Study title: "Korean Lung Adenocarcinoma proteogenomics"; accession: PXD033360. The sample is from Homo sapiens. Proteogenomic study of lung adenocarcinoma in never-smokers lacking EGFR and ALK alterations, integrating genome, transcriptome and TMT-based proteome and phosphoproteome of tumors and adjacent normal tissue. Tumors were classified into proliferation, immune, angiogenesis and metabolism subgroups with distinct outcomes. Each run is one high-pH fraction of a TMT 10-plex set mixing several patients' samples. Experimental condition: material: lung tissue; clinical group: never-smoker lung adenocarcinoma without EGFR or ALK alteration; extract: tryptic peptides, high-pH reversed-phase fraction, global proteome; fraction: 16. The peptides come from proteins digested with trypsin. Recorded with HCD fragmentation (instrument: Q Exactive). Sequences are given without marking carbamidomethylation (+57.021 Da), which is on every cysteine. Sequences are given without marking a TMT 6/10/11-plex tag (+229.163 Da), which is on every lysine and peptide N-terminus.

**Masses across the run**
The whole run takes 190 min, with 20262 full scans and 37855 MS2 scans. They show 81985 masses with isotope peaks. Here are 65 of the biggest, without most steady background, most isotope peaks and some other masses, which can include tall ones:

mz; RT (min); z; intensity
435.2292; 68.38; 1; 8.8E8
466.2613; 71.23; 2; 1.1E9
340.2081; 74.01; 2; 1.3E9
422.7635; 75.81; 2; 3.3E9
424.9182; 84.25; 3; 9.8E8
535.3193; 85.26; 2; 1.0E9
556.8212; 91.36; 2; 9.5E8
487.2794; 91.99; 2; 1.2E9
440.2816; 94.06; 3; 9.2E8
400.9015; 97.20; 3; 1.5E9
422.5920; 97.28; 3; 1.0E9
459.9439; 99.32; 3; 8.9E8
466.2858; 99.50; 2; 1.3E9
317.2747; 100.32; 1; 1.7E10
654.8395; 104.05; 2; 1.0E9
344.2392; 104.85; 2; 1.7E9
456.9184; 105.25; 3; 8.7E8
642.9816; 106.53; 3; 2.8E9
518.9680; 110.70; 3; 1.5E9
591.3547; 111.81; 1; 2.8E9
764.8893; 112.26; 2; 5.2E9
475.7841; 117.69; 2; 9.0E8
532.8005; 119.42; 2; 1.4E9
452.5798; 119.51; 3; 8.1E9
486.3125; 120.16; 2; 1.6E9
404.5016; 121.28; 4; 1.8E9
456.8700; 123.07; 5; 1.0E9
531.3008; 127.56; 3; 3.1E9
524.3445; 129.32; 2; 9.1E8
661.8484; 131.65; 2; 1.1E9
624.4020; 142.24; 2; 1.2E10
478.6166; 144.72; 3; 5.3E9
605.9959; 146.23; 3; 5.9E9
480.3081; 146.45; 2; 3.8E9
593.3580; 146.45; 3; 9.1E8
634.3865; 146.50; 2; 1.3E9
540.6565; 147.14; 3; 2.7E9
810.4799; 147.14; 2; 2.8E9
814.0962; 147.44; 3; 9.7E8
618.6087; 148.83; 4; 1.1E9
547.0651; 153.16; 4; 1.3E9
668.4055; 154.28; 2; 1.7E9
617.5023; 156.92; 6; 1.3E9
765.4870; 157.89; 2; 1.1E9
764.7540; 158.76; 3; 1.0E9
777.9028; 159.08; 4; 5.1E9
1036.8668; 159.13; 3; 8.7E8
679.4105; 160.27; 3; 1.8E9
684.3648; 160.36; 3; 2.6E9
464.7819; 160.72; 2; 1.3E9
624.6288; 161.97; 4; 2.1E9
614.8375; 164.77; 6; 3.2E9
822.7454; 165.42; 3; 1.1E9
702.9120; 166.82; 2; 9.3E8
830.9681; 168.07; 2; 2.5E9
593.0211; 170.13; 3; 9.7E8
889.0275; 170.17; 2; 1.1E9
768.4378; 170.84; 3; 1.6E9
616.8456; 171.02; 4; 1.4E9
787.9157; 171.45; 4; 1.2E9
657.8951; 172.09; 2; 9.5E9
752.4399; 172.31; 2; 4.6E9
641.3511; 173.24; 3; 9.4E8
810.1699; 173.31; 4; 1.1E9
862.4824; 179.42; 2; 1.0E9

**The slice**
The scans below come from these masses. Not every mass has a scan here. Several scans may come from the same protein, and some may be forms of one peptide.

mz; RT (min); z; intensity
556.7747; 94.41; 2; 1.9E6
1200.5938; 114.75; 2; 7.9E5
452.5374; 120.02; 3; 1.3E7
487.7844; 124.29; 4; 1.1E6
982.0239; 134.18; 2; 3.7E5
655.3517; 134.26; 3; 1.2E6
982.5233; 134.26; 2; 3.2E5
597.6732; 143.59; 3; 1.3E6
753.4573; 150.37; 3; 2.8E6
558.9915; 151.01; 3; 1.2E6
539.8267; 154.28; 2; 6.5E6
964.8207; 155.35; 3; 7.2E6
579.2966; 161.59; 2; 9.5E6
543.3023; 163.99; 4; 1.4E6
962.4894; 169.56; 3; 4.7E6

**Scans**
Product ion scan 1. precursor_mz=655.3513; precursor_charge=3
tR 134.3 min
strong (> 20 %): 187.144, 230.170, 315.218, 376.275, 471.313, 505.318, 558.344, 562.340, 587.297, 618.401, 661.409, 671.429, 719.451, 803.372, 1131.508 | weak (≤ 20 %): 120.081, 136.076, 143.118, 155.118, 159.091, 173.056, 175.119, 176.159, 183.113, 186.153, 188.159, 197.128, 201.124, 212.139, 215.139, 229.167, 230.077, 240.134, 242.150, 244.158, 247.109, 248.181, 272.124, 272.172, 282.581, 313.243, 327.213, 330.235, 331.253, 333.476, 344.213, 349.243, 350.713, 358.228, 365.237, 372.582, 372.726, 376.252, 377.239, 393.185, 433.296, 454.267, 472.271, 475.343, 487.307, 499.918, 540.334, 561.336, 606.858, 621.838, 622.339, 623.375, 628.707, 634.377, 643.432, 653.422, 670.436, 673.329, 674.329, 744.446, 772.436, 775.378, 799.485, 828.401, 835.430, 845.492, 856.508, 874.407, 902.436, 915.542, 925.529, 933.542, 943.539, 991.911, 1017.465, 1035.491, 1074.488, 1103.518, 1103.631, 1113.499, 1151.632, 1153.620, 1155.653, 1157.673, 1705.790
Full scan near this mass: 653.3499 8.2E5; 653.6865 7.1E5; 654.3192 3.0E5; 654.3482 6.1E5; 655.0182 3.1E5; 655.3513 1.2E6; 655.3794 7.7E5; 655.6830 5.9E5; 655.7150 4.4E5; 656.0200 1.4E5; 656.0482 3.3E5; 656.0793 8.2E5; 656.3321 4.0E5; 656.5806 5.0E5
Possible sequences:
1. NQDSEVDGGITLEK as its M+1 isotope: very strong
Fragment assignments:
376.28  y1
505.32  y2
618.40  y3
719.45  y4
344.21  b1
472.27  b2
587.30  b3
674.33  b4
803.37  b5
902.44  b6
1017.47  b7
1074.49  b8
1131.51  b9
487.31  y2-H2O
244.16  y2-H2O²⁺
1113.50  b9-H2O
775.38  a5
1103.52  a9
230.08  internal DGG
272.12  internal VDG
230.17  tag ion

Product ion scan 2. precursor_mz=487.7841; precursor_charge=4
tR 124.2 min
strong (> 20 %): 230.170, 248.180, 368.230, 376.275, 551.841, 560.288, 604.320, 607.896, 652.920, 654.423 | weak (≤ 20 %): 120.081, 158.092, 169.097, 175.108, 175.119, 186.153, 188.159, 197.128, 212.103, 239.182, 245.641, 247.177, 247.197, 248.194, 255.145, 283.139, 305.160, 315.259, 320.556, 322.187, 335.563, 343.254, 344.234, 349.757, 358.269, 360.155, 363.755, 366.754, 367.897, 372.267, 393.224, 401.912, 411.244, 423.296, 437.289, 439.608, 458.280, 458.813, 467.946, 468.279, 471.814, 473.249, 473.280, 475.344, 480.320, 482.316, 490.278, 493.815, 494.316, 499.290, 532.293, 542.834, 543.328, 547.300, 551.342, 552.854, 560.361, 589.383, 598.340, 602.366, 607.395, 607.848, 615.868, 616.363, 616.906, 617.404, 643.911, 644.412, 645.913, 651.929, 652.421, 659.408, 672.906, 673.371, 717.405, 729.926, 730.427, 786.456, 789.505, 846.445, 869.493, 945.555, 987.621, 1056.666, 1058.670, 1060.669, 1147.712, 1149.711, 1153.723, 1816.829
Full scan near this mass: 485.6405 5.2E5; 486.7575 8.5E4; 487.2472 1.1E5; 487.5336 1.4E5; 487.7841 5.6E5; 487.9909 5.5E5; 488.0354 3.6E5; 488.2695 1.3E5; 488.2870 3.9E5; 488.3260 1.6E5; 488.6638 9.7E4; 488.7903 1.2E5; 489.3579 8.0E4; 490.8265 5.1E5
Possible sequences:
1. RKPFDEIGGPAFR: very strong
Fragment assignments:
175.12  y1
322.19  y2
393.22  y3
490.28  y4
245.64  y4²⁺
547.30  y5
604.32  y6
717.41  y7
846.45  y8
372.27  b2²⁺
551.84  b5²⁺
368.23  b5³⁺
616.36  b6²⁺
411.24  b6³⁺
672.91  b7²⁺
467.95  b8³⁺
729.93  b9²⁺
158.09  y1-NH3
305.16  y2-NH3
473.25  y4-NH3
363.76  b2-NH3²⁺
542.83  b5-H2O²⁺
543.33  b5-NH3²⁺
607.85  b6-NH3²⁺
212.10  internal GGP
283.14  internal GGPA
360.16  internal PFD
120.08  imm. F
230.17  tag ion
468.28  b8³⁺ iso1
730.43  b9²⁺ iso1

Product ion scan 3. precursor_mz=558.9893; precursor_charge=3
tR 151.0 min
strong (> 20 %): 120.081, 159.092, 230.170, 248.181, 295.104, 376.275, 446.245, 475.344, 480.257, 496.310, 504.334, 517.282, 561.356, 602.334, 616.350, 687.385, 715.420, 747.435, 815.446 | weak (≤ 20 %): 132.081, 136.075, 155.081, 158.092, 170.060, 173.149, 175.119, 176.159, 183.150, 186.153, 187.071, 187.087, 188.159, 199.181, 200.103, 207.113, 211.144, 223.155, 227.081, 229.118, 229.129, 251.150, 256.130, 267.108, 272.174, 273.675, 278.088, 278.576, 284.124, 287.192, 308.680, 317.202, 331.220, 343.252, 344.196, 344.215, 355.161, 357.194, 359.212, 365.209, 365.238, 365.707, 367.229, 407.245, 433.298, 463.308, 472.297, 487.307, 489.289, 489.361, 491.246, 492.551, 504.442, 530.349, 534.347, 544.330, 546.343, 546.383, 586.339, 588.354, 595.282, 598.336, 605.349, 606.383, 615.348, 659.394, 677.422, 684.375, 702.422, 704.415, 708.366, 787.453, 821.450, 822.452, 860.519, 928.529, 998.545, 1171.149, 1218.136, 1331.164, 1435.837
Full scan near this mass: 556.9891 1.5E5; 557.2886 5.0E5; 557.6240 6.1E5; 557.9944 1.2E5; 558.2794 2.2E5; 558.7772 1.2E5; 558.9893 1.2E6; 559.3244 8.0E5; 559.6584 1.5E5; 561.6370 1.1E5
Possible sequences:
1. SEAVAQLWGQK: very strong
Fragment assignments:
376.28  y1
504.33  y2
561.36  y3
747.44  y4
860.52  y5
317.20  b1
446.25  b2
517.28  b3
616.35  b4
687.39  b5
815.45  b6
928.53  b7
487.31  y2-NH3
544.33  y3-NH3
365.71  y4-NH3²⁺
598.34  b4-H2O
489.29  a3
588.35  a4
659.39  a5
787.45  a6
200.10  internal AQ
357.19  internal LWG
159.09  imm. W
230.17  tag ion

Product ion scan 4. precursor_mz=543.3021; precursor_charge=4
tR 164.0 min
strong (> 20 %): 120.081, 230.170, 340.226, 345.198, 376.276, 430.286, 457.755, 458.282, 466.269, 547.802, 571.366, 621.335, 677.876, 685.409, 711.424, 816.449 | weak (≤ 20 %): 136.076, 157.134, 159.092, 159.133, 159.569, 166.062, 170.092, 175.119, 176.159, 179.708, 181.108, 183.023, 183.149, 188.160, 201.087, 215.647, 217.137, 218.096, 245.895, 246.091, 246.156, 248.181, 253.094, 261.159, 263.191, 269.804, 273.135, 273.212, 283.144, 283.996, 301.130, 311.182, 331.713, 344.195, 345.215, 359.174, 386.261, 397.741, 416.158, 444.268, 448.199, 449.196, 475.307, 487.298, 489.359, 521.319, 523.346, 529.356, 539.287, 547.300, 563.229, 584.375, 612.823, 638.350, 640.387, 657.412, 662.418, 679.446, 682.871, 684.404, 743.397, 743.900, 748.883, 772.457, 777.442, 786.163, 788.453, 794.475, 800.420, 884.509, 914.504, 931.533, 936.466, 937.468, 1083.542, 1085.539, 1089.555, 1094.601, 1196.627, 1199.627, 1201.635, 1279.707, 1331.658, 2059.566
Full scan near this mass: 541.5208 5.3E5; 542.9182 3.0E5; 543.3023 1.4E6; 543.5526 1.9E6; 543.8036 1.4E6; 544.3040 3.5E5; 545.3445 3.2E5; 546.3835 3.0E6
Possible sequences:
1. DIINMLFYHDRFK: very strong
Fragment assignments:
376.28  y1
523.35  y2
679.45  y3
340.23  y3²⁺
794.48  y4
397.74  y4²⁺
931.53  y5
466.27  y5²⁺
311.18  y5³⁺
1094.60  y6
547.80  y6²⁺
621.34  y7²⁺
677.88  y8²⁺
743.40  y9²⁺
800.42  y10²⁺
345.20  b1
458.28  b2
571.37  b3
685.41  b4
816.45  b5
662.42  y3-NH3
331.71  y3-NH3²⁺
777.44  y4-NH3
914.50  y5-NH3
457.76  y5-NH3²⁺
539.29  y6-NH3²⁺
612.82  y7-NH3²⁺
430.29  a2
657.41  a4
788.45  a5
218.10  internal NM-CO
246.09  internal NM
253.09  internal HD
261.16  internal LF
273.14  internal YH-CO
301.13  internal YH
359.17  internal INM
416.16  internal YHD
448.20  internal FYH
563.23  internal FYHD
120.08  imm. F
136.08  imm. Y
230.17  tag ion
743.90  y9²⁺ iso1

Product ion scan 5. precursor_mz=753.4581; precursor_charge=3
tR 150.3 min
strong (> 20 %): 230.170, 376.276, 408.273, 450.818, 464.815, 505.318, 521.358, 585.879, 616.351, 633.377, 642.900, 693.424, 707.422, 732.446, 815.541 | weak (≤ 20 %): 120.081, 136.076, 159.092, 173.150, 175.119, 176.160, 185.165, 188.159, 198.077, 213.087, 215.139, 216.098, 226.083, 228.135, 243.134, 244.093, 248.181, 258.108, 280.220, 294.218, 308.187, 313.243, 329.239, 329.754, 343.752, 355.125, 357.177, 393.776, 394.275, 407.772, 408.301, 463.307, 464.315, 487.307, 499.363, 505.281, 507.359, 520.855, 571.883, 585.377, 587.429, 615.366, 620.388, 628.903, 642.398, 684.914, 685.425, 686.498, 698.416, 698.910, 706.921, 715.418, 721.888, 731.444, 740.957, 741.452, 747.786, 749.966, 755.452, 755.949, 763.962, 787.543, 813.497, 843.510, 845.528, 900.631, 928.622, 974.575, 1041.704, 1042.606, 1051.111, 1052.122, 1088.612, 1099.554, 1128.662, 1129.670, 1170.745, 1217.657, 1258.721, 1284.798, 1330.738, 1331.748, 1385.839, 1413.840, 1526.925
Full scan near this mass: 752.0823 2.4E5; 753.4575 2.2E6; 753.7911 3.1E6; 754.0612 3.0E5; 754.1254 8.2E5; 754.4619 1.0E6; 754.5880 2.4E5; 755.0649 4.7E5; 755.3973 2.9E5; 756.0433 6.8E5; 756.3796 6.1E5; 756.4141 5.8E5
Possible sequences:
1. KVEILENEIVQEK: very strong
Fragment assignments:
376.28  y1
505.32  y2
633.38  y3
732.45  y4
845.53  y5
974.58  y6
1088.61  y7
1217.66  y8
1330.74  y9
587.43  b1
294.22  b1²⁺
686.50  b2
343.75  b2²⁺
815.54  b3
408.27  b3²⁺
928.62  b4
464.82  b4²⁺
1041.70  b5
521.36  b5²⁺
1170.75  b6
585.88  b6²⁺
1284.80  b7
642.90  b7²⁺
1413.84  b8
707.42  b8²⁺
1526.93  b9
763.96  b9²⁺
813.50  b10²⁺
487.31  y2-H2O
615.37  y3-H2O
616.35  y3-NH3
308.19  y3-H2O²⁺
715.42  y4-NH3
698.42  b8-H2O²⁺
698.91  b8-NH3²⁺
755.45  b9-NH3²⁺
787.54  a3
900.63  a4
1385.84  a8
747.79  p-NH3³⁺
215.14  internal EI-CO
216.10  internal EN-CO
226.08  internal EN-H2O
228.14  internal VQ
243.13  internal EI
244.09  internal EN
258.11  internal QE
357.18  internal LEN
230.17  tag ion
1331.75  y9 iso1

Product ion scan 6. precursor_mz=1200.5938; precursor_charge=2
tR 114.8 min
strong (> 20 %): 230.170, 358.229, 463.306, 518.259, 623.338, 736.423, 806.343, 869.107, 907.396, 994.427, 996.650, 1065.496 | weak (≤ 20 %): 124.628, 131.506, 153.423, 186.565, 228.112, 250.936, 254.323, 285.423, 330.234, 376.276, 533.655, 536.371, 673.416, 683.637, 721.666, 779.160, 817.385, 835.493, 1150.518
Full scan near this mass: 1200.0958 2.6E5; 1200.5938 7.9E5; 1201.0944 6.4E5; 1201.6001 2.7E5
Possible sequences:
1. QCQCTSVGAQNTVICSK as its M+1 isotope: moderate
2. QCQCTSVGAQN[Deamidated]TVICSK: very weak
3. QCQCTSVGAQ[Deamidated]NTVICSK: very weak
Fragment assignments (first sequence):
376.28  y1
463.31  y2
623.34  y3
736.42  y4
835.49  y5
358.23  b1
518.26  b2
806.34  b4
907.40  b5
994.43  b6
1150.52  b8
330.23  a1
230.17  tag ion

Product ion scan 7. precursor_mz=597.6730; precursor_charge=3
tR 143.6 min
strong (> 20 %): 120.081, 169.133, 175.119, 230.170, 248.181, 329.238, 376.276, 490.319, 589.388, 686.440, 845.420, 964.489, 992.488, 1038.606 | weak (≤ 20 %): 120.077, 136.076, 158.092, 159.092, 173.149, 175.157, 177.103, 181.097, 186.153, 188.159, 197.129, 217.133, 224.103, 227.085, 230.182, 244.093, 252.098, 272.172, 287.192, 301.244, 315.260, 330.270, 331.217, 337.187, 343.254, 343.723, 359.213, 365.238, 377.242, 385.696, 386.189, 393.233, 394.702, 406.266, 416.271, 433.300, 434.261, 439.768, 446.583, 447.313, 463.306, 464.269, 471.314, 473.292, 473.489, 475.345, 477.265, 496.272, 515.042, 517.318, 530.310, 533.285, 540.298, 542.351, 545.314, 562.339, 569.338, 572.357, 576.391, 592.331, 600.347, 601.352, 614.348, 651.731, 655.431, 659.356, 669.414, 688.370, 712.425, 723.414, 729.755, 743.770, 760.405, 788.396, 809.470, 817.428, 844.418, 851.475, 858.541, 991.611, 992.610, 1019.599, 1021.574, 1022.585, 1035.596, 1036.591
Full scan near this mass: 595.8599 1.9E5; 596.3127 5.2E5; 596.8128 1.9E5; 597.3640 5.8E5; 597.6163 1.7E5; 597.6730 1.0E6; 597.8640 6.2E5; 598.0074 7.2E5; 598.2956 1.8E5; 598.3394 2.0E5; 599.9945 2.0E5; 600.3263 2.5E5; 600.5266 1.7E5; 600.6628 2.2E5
Possible sequences:
1. VSENEGFIPVNK: very strong
Fragment assignments:
376.28  y1
490.32  y2
589.39  y3
686.44  y4
343.72  y4²⁺
688.37  y10²⁺
329.24  b1
416.27  b2
545.31  b3
659.36  b4
788.40  b5
845.42  b6
992.49  b7
473.29  y2-NH3
572.36  y3-NH3
669.41  y4-NH3
301.24  a1
517.32  a3
760.41  a5
817.43  a6
964.49  a7
169.13  internal PV-CO
197.13  internal PV
244.09  internal EN
120.08  imm. F
230.17  tag ion

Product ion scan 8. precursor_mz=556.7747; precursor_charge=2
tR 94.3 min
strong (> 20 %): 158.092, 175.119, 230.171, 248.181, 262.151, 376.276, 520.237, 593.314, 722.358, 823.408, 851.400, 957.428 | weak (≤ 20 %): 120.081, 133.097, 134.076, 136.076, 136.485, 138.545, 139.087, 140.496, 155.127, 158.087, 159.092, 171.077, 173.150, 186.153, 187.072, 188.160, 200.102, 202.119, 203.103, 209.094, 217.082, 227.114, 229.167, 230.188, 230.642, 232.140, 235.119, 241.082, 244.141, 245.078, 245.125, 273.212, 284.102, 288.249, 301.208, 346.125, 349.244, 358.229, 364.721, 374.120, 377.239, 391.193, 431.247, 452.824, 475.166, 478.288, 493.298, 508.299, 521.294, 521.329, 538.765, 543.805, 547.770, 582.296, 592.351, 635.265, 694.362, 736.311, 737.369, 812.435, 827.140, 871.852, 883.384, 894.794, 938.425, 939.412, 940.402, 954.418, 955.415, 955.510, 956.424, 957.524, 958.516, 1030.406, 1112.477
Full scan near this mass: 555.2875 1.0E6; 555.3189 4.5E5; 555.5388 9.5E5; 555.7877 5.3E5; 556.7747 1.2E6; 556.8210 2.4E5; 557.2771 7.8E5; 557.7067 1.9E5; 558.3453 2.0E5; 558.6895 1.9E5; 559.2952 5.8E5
Possible sequences:
1. FTDEESR: very strong
Fragment assignments:
175.12  y1
262.15  y2
391.19  y3
520.24  y4
635.27  y5
736.31  y6
377.24  b1
478.29  b2
593.31  b3
722.36  b4
851.40  b5
938.43  b6
158.09  y1-NH3
244.14  y2-H2O
245.13  y2-NH3
349.24  a1
694.36  a4
823.41  a5
547.77  p-H2O²⁺
217.08  internal TD
245.08  internal DE
346.13  internal TDE
374.12  internal DEE
475.17  internal TDEE
120.08  imm. F
230.17  tag ion

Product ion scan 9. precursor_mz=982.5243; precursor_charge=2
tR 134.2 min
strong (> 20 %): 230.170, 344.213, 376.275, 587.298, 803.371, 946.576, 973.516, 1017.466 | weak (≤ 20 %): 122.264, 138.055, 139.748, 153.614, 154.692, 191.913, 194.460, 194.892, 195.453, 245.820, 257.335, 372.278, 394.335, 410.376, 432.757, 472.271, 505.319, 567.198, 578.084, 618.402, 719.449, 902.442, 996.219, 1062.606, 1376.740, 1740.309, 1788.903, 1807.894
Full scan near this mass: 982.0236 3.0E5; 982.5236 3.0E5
Possible sequences:
1. NQDSEVDGGITLEK as its M+1 isotope: very strong
Fragment assignments:
376.28  y1
505.32  y2
618.40  y3
719.45  y4
946.58  y7
1376.74  y11
344.21  b1
472.27  b2
587.30  b3
803.37  b5
902.44  b6
1017.47  b7
973.52  p-NH3²⁺
230.17  tag ion

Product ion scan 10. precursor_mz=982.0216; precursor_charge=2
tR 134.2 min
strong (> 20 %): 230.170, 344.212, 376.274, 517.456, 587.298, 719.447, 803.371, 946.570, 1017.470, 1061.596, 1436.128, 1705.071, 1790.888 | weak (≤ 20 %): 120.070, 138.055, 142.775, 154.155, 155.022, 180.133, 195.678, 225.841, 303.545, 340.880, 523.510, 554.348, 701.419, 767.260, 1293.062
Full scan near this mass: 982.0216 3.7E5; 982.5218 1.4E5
Possible sequences:
1. NQDSEVDGGITLEK: very strong
Fragment assignments:
376.27  y1
719.45  y4
946.57  y7
1061.60  y8
344.21  b1
587.30  b3
803.37  b5
1017.47  b7
230.17  tag ion

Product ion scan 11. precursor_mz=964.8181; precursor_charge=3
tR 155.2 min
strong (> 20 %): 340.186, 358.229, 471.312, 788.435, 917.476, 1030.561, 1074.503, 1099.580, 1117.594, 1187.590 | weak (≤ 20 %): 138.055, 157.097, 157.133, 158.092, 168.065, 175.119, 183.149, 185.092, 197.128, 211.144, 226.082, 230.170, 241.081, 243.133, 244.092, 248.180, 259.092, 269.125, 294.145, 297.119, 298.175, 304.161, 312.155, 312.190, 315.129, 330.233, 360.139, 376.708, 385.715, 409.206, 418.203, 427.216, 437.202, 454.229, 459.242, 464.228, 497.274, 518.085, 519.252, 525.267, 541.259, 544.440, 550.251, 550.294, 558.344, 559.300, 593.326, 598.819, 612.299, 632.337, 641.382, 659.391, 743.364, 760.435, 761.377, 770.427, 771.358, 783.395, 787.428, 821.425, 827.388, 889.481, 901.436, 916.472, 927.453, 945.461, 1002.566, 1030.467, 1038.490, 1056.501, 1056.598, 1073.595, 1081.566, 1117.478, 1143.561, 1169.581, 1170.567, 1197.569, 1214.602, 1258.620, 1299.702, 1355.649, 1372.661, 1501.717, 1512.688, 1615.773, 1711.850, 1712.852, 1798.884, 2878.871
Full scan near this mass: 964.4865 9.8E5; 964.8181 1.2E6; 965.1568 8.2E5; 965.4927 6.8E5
Possible sequences:
1. QISTEEISPLENAIETM[Oxidation]ELTNER: very strong
Fragment assignments:
175.12  y1
304.16  y2
418.20  y3
519.25  y4
632.34  y5
761.38  y6
358.23  b1
471.31  b2
558.34  b3
659.39  b4
788.44  b5
917.48  b6
1030.56  b7
1117.59  b8
158.09  y1-NH3
743.36  y6-H2O
945.46  y8-CH4SO
1074.50  y9-CH4SO
1187.59  y10-CH4SO
1258.62  y11-CH4SO
1372.66  y12-CH4SO
1501.72  y13-CH4SO
1711.85  y15-CH4SO
1798.88  y16-CH4SO
641.38  b4-H2O
770.43  b5-H2O
1099.58  b8-H2O
330.23  a1
760.44  a5
889.48  a6
1002.57  a7
157.10  internal SP-CO
183.15  internal PL-CO
185.09  internal SP
211.14  internal PL
226.08  internal EN-H2O
241.08  internal EE-H2O
243.13  internal EI
244.09  internal EN
259.09  internal EE
297.12  internal ENA-H2O
298.18  internal ISP
315.13  internal ENA
340.19  internal PLE
360.14  internal TEE
427.22  internal EISP
454.23  internal PLEN
525.27  internal PLENA
230.17  tag ion

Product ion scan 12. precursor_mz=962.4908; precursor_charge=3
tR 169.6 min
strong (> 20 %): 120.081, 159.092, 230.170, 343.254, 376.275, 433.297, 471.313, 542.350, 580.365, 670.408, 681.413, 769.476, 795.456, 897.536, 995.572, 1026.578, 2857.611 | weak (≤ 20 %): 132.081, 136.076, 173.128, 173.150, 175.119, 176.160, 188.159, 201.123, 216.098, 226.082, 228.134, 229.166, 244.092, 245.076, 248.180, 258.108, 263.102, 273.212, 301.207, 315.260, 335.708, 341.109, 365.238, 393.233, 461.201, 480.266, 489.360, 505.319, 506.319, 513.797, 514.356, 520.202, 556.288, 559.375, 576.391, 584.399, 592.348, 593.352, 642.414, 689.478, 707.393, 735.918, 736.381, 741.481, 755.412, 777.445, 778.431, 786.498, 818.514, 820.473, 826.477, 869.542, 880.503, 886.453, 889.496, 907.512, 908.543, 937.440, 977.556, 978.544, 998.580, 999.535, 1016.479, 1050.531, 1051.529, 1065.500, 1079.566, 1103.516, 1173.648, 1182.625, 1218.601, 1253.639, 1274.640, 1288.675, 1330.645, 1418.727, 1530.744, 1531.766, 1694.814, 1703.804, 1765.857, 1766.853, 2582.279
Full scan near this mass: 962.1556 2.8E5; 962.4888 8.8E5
Possible sequences:
1. LQAQVQEFDENDGWSLNTFGK as its M+1 isotope: very strong
Fragment assignments:
376.28  y1
433.30  y2
580.37  y3
681.41  y4
795.46  y5
908.54  y6
995.57  y7
343.25  b1
471.31  b2
542.35  b3
670.41  b4
769.48  b5
897.54  b6
1026.58  b7
1173.65  b8
1288.68  b9
1531.77  b11
1703.80  b13
777.45  y5-H2O
778.43  y5-NH3
977.56  y7-H2O
978.54  y7-NH3
880.50  b6-NH3
315.26  a1
514.36  a3
642.41  a4
741.48  a5
869.54  a6
998.58  a7
173.13  internal SL-CO
201.12  internal SL
216.10  internal NT
226.08  internal EN-H2O
228.13  internal QV
244.09  internal EN
245.08  internal DE
258.11  internal QE
263.10  internal FD
520.20  internal QEFD
120.08  imm. F
159.09  imm. W
230.17  tag ion

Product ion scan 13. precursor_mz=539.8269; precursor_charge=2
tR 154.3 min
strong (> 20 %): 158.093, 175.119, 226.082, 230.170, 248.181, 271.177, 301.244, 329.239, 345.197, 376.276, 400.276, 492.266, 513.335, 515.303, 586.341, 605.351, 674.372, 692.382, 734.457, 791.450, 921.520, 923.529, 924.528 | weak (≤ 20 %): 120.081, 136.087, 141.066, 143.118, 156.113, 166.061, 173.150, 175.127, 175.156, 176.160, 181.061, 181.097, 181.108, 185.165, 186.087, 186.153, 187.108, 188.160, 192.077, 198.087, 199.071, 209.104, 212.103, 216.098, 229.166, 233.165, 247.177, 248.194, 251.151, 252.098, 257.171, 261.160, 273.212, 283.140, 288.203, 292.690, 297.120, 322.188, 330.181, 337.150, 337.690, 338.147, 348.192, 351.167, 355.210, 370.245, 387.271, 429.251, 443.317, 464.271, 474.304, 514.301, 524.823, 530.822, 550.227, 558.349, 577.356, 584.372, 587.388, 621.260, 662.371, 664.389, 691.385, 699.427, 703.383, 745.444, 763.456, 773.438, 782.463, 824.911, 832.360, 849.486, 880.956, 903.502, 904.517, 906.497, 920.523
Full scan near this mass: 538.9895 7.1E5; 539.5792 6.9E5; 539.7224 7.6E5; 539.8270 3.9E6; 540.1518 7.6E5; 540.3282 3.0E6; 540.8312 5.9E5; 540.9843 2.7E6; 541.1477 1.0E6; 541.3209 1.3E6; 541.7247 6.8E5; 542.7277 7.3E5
Possible sequences:
1. DFISVLR: very strong
Fragment assignments:
175.12  y1
288.20  y2
387.27  y3
474.30  y4
587.39  y5
734.46  y6
345.20  b1
492.27  b2
605.35  b3
692.38  b4
791.45  b5
158.09  y1-NH3
271.18  y2-NH3
370.25  y3-NH3
674.37  b4-H2O
773.44  b5-H2O
464.27  a2
577.36  a3
664.39  a4
763.46  a5
530.82  p-H2O²⁺
330.18  internal FIS-H2O
348.19  internal FIS
120.08  imm. F
230.17  tag ion

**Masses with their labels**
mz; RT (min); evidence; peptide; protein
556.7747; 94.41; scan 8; FTDEESR; BCLAF1
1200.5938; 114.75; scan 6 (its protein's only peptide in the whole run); QCQCTSVGAQNTVICSK as its M+1 isotope (uncertain); EPCAM (rests on one peptide)
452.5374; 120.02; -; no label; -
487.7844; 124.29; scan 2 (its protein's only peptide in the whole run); RKPFDEIGGPAFR; MAP3K7 (rests on one peptide)
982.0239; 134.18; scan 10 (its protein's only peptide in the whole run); NQDSEVDGGITLEK; TPCN1 (rests on one peptide)
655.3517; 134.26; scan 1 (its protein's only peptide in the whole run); NQDSEVDGGITLEK as its M+1 isotope; TPCN1 (rests on one peptide)
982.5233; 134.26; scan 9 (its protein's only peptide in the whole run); NQDSEVDGGITLEK as its M+1 isotope; TPCN1 (rests on one peptide)
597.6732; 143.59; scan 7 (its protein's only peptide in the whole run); VSENEGFIPVNK; HGSNAT (rests on one peptide)
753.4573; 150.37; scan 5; KVEILENEIVQEK; CCDC88A
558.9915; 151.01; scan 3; SEAVAQLWGQK; ELF3
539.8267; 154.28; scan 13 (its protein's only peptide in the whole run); DFISVLR; RRP15 (rests on one peptide)
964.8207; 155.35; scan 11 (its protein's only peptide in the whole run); QISTEEISPLENAIETM[Oxidation]ELTNER; DOCK5 (rests on one peptide)
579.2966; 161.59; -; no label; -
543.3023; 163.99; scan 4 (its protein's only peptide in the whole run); DIINMLFYHDRFK; PYGL (rests on one peptide)
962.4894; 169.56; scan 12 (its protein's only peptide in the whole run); LQAQVQEFDENDGWSLNTFGK as its M+1 isotope; TEP1 (rests on one peptide)